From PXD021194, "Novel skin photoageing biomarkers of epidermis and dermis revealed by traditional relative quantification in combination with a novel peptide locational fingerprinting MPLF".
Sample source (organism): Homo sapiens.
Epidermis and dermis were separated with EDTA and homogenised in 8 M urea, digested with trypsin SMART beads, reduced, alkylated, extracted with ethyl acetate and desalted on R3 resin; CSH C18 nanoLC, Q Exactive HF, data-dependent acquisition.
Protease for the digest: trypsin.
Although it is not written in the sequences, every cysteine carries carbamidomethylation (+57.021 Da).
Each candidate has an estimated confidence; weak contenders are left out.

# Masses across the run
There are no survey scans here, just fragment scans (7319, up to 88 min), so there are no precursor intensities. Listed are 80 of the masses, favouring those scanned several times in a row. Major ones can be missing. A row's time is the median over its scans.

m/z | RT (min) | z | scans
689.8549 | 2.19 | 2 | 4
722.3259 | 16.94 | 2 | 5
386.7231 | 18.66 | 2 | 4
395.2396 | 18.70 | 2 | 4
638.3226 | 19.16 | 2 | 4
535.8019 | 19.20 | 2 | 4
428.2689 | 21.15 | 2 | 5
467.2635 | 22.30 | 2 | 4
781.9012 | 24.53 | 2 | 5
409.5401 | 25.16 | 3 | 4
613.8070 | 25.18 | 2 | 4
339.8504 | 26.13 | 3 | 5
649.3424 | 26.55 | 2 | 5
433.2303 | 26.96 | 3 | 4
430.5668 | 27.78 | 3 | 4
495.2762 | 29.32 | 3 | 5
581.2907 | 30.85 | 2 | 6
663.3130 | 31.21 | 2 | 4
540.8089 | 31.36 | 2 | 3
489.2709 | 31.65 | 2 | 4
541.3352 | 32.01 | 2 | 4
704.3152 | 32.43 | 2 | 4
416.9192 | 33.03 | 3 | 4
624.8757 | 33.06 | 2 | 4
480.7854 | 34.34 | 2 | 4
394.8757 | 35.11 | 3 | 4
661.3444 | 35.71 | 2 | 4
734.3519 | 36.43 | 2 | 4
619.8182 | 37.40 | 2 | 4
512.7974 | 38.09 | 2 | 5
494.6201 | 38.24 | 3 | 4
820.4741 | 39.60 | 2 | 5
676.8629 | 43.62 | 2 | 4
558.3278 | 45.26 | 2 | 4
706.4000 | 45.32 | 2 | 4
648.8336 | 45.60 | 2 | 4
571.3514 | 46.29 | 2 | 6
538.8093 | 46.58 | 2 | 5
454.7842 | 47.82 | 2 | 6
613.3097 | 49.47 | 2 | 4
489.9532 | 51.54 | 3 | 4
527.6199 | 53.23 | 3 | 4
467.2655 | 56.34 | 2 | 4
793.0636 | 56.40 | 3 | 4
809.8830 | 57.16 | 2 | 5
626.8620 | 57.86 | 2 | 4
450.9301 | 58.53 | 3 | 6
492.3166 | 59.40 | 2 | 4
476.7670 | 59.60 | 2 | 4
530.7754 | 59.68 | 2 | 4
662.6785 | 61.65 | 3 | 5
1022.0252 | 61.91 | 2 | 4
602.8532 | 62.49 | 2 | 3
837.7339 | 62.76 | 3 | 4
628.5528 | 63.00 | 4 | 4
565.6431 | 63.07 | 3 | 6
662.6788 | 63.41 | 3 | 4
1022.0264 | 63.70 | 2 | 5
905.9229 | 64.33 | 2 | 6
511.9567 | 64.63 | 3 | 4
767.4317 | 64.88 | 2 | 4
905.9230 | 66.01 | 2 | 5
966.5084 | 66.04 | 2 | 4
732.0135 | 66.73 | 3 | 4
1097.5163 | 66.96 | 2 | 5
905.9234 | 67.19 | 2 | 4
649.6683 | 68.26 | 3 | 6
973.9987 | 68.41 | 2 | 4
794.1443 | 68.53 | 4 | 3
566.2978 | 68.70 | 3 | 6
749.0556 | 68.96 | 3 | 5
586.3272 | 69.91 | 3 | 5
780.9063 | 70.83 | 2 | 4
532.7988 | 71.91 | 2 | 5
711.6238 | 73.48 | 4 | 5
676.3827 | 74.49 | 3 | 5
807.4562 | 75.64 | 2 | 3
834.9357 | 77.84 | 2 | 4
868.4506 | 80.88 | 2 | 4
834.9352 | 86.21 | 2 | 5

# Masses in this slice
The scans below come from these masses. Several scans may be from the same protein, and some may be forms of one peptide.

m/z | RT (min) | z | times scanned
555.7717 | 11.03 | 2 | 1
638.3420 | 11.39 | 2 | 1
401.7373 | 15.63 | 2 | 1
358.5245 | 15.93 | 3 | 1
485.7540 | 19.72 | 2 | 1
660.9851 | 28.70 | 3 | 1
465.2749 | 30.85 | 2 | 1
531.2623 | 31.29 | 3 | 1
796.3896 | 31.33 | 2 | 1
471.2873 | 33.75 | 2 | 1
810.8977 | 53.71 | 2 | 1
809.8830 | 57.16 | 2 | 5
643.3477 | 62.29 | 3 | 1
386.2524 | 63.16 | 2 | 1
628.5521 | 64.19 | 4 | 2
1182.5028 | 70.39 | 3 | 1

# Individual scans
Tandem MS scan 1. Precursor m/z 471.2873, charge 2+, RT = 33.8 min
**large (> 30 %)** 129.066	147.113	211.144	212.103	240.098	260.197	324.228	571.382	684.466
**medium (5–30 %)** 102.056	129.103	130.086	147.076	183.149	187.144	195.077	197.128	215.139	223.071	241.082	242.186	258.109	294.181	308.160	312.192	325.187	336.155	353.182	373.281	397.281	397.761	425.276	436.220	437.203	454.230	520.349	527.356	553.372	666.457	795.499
Peptide: EQLTPLIK
Confidence in the match: near certain, 99%
Runners-up: n/a
From: Apolipoprotein A-II (APOA2, P02652)
Identified fragments:
a1 102.056
y1-H2O 129.103
y1-NH3 130.086
y1 147.113
internal-PL-CO 183.149
internal-LT-CO 187.144
internal-LT-H2O 197.128
internal-PL 211.144
internal-LT 215.139
b2-H2O 240.098
b2-NH3 241.082
y2-H2O 242.186
b2 258.109
y2 260.197
internal-LTP-H2O 294.181
internal-LTP 312.192
internal-PLI 324.228
b3-H2O 353.182
y3 373.281
y7-H2O++ 397.761
internal-LTPL 425.276
b4-H2O 454.230
y5-H2O 553.372
y5 571.382
y6-H2O 666.457
y6 684.466
y7-NH3 795.499

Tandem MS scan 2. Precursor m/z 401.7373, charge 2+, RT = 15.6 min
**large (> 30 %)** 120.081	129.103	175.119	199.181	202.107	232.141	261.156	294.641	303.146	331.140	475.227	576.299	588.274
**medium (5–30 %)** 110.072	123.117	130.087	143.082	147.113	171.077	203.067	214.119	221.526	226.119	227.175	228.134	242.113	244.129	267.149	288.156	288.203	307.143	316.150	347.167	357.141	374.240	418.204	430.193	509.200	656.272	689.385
Peptide: LISDINK
Confidence in the match: near certain, 99%
Runners-up: n/a
From: Spectrin beta chain, non-erythrocytic 1 (SPTBN1, Q01082) (or a close relative)
Identified fragments:
y1-H2O 129.103
y1-NH3 130.087
y1 147.113
a2 199.181
b2 227.175
y2-NH3 244.129
y2 261.156
internal-ISD 316.150
y3 374.240
internal-SDIN 430.193
y5 576.299
y6 689.385

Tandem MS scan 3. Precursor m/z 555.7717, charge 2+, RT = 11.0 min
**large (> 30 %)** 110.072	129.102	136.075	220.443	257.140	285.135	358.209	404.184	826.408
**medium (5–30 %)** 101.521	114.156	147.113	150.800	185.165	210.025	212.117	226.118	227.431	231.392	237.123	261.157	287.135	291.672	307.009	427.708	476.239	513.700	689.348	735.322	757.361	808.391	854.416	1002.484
Peptide: HFHETTPNK
Confidence in the match: near certain, 99%
Runners-up: n/a
From: Complement decay-accelerating factor (CD55, P08174)
Identified fragments:
immonium H 110.072
y1-H2O 129.102
y1 147.113
a2 257.140
y2 261.157
b2 285.135
y3 358.209
b3-H2O 404.184
y6 689.348
b6-H2O 735.322
y7-H2O 808.391
y7 826.408

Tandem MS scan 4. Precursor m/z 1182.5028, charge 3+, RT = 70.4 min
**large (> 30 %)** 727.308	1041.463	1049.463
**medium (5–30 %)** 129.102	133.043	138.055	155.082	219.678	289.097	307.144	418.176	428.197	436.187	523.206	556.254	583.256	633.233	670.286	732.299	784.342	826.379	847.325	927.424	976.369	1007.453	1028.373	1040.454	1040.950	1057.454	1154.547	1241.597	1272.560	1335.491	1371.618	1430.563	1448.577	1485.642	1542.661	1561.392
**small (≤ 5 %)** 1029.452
Peptide: TGACQDVDECQAIPGLCQGGNCINTVGSFECK
Confidence in the match: near certain, 99%
Runners-up: n/a
From: Fibrillin-1 (FBN1, P35555)
Identified fragments:
y1-H2O 129.102
immonium C(cam) 133.043
internal-PG 155.082
internal-CQ 289.097
y2 307.144
y3-H2O 418.176
internal-PGLC 428.197
y3 436.187
internal-PGLCQ 556.254
y4 583.256
b6 633.233
y5 670.286
y6 727.308
b7 732.299
y7 826.379
b8 847.325
y8 927.424
b9 976.369
y19-H2O++ 1040.454
y19-NH3++ 1040.950
y9 1041.463
y19++ 1049.463
y10 1154.547
b12 1335.491
b13-H2O 1430.563
b13 1448.577
y13 1485.642
y14 1542.661

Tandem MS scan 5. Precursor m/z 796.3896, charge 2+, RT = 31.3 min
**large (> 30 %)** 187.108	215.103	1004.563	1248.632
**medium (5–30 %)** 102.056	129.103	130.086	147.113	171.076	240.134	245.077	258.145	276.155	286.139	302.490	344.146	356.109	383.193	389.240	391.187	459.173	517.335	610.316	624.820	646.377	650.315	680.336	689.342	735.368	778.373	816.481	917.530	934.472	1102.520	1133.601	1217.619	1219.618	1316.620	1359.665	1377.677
Peptide: DVEDESTGLEKIEK
Confidence in the match: near certain, 99%
Runners-up: n/a
From: Serpin B5 (SERPINB5, P36952)
Identified fragments:
immonium E 102.056
y1-H2O 129.103
y1-NH3 130.086
y1 147.113
a2 187.108
b2 215.103
internal-ED 245.077
y2-H2O 258.145
y2 276.155
b3 344.146
y3 389.240
b4 459.173
y4 517.335
y11++ 624.820
y5 646.377
y12-H2O++ 680.336
y12++ 689.342
y7 816.481
y8 917.530
y9 1004.563
y10 1133.601
y11 1248.632
b12 1316.620
y12-H2O 1359.665
y12 1377.677

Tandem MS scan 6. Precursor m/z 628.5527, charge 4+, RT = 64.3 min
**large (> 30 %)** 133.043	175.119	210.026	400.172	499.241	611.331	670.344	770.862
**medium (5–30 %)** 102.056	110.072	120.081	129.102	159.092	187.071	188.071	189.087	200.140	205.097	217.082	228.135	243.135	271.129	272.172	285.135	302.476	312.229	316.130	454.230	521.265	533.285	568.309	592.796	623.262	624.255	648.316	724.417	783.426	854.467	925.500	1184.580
Peptide: FHVNLLCGEEQGSDAALHFNPR
Confidence in the match: near certain, 99%
Runners-up: n/a
From: Galectin-7 (LGALS7, P47929)
Identified fragments:
immonium E 102.056
immonium H 110.072
immonium F 120.081
immonium C(cam) 133.043
y1 175.119
internal-GE 187.071
internal-NL-CO 200.140
internal-NL 228.135
y2 272.172
b2 285.135
y4 533.285
y11++ 592.796
b5 611.331
y12-NH3++ 648.316
y5 670.344
b6 724.417
y6 783.426
y7 854.467
y8 925.500
y11 1184.580

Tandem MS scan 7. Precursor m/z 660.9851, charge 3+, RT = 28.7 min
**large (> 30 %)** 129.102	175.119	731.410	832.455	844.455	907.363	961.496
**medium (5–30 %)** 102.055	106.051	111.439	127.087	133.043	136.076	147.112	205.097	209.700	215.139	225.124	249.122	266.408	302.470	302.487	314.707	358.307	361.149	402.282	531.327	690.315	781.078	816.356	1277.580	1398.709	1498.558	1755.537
Peptide: KMEDSVGCLETAEEVKR
Confidence in the match: near certain, 99%
Runners-up: n/a
From: Myosin-9 (MYH9, P35579)
Identified fragments:
immonium E 102.055
immonium C(cam) 133.043
y1 175.119
y3 402.282
y4 531.327
b6 690.315
y6 731.410
y7 832.455
b8 907.363
y8 961.496

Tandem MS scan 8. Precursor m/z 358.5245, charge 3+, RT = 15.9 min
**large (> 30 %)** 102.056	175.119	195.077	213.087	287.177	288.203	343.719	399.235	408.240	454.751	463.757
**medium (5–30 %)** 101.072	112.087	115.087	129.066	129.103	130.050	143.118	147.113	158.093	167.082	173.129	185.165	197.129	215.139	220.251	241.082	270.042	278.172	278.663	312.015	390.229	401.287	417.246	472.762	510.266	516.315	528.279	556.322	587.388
Peptide: EEELRELR
Confidence in the match: near certain, 99%
Runners-up: n/a
From: Desmin (DES, P17661) (or a close relative)
Identified fragments:
a1 102.056
immonium R-NH3 112.087
y1-NH3 158.093
y1 175.119
b2-H2O 241.082
y4-H2O++ 278.172
y4-NH3++ 278.663
y4++ 287.177
y2 288.203
y5++ 343.719
y3-H2O 399.235
y6++ 408.240
y3 417.246
y7-H2O++ 463.757
y7++ 472.762
internal-EELR 528.279
y4-NH3 556.322

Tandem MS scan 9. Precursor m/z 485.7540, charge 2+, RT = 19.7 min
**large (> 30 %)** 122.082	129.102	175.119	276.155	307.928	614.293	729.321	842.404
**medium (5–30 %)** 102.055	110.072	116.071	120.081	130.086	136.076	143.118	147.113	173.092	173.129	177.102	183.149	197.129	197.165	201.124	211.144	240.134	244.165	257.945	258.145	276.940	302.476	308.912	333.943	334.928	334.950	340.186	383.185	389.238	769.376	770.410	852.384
Peptide: KIDYFER
Confidence in the match: near certain, 98%
Runners-up: n/a
From: Eukaryotic translation initiation factor 3 subunit A (EIF3A, Q14152)
Identified fragments:
immonium E 102.055
immonium F 120.081
immonium Y 136.076
y1 175.119
b3-NH3 340.186
y4 614.293
y5 729.321
y6 842.404

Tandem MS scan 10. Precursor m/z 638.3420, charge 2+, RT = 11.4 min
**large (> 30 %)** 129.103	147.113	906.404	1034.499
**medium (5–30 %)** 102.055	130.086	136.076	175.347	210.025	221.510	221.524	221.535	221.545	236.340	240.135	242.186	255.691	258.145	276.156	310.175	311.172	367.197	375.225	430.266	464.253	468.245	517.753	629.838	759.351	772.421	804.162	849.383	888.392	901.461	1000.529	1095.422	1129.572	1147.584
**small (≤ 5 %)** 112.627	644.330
Peptide: KLKGTEDEVEK
Confidence in the match: near certain, 99%
Runners-up: n/a
From: Tropomyosin beta chain (TPM2, P07951)
Identified fragments:
immonium E 102.055
y1-H2O 129.103
y1-NH3 130.086
y1 147.113
b2 242.186
y2-H2O 258.145
y2 276.156
y3 375.225
y9++ 517.753
b7 772.421
y7 849.383
y8-H2O 888.392
b8 901.461
y8 906.404
b9 1000.529
y9 1034.499
b10 1129.572
y10 1147.584

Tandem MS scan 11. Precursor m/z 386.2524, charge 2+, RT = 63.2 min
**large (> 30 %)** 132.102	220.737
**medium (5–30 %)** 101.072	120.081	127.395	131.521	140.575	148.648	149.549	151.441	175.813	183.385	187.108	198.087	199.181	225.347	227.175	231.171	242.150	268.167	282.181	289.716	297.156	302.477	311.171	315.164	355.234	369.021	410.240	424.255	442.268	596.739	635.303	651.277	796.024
Peptide: LLQSVVI
Confidence in the match: near certain, 99%
Runners-up: n/a
From: Prolargin (PRELP, P51888)
Identified fragments:
immonium Q 101.072
y1 132.102
a2 199.181
b2 227.175
y2 231.171
internal-QSV-H2O 297.156
internal-QSV 315.164
b3 355.234
b4-H2O 424.255
b4 442.268

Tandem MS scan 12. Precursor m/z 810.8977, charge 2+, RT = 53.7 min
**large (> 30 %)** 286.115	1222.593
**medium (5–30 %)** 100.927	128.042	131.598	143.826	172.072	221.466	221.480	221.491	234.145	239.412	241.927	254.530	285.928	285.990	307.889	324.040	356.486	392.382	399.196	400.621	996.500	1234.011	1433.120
Peptide: NGNLPEFGDAISTASK
Confidence in the match: very likely, 90%
Runners-up: n/a
From: Talin-1 (TLN1, Q9Y490)
Identified fragments:
b2 172.072
y2 234.145
b3 286.115
b4 399.196
y10 996.500
y12 1222.593

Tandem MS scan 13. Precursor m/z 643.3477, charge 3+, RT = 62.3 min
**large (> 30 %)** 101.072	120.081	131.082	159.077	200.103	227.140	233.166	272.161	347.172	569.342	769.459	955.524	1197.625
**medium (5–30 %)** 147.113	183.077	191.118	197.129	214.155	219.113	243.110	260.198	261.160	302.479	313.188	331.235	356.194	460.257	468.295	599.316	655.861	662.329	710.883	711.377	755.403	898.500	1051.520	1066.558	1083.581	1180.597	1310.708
Peptide: (pyro)-QAIMKLNGHQLENHALK
Confidence in the match: very likely, 90%
Runners-up: n/a
From: Insulin-like growth factor 2 mRNA-binding protein 1 (IGF2BP1, Q9NZI8)
Identified fragments:
immonium Q 101.072
y1 147.113
b2 183.077
y2 260.198
y3 331.235
y6++ 356.194
y4 468.295
y6 711.377

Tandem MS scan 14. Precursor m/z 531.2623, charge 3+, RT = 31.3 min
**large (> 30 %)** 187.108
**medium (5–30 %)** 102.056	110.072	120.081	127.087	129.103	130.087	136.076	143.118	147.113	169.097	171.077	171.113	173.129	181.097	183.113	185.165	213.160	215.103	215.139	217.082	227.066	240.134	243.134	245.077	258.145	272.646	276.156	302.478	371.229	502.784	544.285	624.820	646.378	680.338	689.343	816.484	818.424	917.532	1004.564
Same neutral mass as scan 5, in a different charge state and at about the same time. Shared peaks include that scan's y1, y2, y5, y7, y8, y9, y11++ and y12++.
Peptide: DVEDESTGLEKIEK
Confidence in the match: near certain, 99%
Runners-up: n/a
From: Serpin B5 (SERPINB5, P36952)
Identified fragments:
immonium E 102.056
y1-H2O 129.103
y1-NH3 130.087
internal-GL-CO 143.118
y1 147.113
internal-GL 171.113
a2 187.108
b2 215.103
internal-LE-CO 215.139
internal-ES 217.082
internal-ED-H2O 227.066
internal-LE 243.134
internal-ED 245.077
y2-H2O 258.145
y2 276.156
y3-H2O 371.229
y9++ 502.784
y11++ 624.820
y5 646.378
y12-H2O++ 680.338
y12++ 689.343
y7 816.484
y8 917.532
y9 1004.564

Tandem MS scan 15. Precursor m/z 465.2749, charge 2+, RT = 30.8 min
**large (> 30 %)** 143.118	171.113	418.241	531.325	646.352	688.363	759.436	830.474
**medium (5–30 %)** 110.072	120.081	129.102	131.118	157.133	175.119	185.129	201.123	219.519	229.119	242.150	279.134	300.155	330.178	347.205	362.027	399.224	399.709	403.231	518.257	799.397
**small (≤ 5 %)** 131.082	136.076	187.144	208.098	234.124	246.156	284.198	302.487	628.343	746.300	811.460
Peptide: VALDLATAR
Confidence in the match: near certain, 99%
Runners-up: n/a
From: Collagen alpha-1(XXVIII) chain (COL28A1, Q2UY09)
Identified fragments:
a2 143.118
internal-AL-CO 157.133
b2 171.113
y1 175.119
internal-AL 185.129
internal-LD-CO 201.123
internal-LD 229.119
y2 246.156
b3 284.198
internal-ALD 300.155
y3-NH3 330.178
y3 347.205
b4 399.224
y4 418.241
y5 531.325
y6-H2O 628.343
y6 646.352
y7 759.436
y8 830.474

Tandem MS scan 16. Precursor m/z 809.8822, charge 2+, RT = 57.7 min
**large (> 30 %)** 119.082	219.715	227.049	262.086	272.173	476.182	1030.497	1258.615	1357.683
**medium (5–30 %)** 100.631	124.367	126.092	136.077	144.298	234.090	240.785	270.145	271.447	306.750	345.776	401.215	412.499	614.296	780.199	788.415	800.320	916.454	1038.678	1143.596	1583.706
Peptide: TCVDINECLLEPR
Confidence in the match: near certain, 99%
Runners-up: n/a
From: Fibrillin-1 (FBN1, P35555)
Identified fragments:
a2 234.090
b2 262.086
y2 272.173
y3 401.215
b4 476.182
y7 916.454
y8 1030.497
y9 1143.596
y10 1258.615
y11 1357.683

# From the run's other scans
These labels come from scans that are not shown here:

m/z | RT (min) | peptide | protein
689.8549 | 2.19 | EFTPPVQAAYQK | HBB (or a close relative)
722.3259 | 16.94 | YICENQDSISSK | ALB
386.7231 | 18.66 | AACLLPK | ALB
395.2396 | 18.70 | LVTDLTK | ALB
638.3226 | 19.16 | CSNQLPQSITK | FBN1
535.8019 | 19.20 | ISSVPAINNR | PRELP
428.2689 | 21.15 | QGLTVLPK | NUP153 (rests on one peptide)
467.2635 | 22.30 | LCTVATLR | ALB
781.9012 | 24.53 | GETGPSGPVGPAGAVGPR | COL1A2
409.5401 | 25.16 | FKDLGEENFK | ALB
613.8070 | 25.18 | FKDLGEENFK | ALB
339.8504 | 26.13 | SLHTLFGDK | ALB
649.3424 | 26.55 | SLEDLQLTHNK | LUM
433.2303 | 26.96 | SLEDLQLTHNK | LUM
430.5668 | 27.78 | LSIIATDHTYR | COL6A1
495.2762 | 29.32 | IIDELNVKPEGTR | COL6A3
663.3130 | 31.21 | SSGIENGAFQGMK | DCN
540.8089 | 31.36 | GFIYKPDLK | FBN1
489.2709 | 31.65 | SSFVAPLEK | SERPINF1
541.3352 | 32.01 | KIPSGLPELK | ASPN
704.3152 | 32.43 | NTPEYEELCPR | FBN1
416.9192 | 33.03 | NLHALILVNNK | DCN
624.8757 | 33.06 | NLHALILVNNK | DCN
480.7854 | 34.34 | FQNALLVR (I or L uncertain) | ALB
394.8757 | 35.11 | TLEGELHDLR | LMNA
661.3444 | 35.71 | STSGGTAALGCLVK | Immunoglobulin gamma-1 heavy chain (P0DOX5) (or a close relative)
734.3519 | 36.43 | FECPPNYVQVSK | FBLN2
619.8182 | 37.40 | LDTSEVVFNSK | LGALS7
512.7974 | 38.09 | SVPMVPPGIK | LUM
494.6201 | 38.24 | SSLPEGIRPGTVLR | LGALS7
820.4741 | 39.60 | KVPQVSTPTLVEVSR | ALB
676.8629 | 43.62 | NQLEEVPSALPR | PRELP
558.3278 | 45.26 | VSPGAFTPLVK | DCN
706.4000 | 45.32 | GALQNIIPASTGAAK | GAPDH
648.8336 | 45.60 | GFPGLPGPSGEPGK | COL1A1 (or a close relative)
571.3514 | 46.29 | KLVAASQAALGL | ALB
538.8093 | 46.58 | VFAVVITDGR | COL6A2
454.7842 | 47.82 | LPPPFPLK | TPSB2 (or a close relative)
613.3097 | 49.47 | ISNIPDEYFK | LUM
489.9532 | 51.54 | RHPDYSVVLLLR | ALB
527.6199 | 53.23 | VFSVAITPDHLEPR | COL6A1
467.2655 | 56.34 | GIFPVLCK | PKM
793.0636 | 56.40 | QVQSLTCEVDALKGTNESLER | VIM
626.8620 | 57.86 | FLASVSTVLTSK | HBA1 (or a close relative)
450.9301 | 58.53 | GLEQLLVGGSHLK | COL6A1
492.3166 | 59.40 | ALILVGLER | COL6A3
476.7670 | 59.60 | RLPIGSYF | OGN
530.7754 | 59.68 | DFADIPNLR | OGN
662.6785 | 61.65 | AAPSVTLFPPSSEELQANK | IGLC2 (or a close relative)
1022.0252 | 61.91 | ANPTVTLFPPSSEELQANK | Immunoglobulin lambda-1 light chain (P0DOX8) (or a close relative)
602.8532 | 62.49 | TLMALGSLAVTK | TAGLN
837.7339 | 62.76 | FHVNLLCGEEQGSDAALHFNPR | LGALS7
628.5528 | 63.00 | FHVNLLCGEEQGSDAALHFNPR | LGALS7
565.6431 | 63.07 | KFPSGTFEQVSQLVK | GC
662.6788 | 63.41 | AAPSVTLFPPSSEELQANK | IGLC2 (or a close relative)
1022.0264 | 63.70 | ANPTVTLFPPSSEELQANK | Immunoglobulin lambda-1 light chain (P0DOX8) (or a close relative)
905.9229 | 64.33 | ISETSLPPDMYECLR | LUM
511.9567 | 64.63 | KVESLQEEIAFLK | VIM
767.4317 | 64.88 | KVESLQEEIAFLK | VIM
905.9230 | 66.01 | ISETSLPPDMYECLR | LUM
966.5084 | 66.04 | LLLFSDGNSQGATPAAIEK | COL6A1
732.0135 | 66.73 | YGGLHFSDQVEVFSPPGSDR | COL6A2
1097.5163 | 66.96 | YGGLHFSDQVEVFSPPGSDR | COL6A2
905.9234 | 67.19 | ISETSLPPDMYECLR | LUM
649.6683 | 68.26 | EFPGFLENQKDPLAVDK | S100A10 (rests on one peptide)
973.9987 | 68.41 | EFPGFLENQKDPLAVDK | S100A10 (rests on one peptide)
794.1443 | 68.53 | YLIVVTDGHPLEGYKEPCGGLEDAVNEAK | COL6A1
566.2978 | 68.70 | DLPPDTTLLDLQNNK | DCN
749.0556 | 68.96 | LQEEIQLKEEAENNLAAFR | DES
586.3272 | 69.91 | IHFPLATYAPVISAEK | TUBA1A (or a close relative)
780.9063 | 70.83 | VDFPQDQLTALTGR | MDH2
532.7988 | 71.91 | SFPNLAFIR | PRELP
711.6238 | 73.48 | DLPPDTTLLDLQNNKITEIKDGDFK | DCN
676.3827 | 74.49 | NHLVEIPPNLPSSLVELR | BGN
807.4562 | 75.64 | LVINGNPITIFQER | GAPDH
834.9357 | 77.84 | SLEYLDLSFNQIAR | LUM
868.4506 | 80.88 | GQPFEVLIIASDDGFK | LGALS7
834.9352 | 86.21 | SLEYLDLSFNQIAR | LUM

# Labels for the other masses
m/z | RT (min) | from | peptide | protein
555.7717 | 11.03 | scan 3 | HFHETTPNK | CD55
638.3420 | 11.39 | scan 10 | KLKGTEDEVEK | TPM2
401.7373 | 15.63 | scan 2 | LISDINK | SPTBN1 (or a close relative)
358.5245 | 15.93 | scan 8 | EEELRELR | DES (or a close relative)
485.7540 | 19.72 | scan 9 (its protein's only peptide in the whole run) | KIDYFER | EIF3A (rests on one peptide)
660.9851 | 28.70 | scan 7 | KMEDSVGCLETAEEVKR | MYH9
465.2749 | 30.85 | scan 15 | VALDLATAR | COL28A1
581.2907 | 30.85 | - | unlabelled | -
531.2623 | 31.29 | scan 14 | DVEDESTGLEKIEK | SERPINB5
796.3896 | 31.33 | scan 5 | DVEDESTGLEKIEK | SERPINB5
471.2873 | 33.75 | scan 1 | EQLTPLIK | APOA2
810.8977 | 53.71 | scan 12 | NGNLPEFGDAISTASK | TLN1
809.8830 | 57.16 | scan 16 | TCVDINECLLEPR | FBN1
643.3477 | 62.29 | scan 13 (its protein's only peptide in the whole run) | (pyro)-QAIMKLNGHQLENHALK | IGF2BP1 (rests on one peptide)
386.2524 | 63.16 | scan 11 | LLQSVVI | PRELP
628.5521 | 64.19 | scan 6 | FHVNLLCGEEQGSDAALHFNPR | LGALS7
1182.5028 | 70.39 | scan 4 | TGACQDVDECQAIPGLCQGGNCINTVGSFECK | FBN1

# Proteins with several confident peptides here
- Scans 4 and 16: 2 peptides of Fibrillin-1 (FBN1, P35555). These scans cover residues 241-272 and 1970-1982 of its 2871 residues.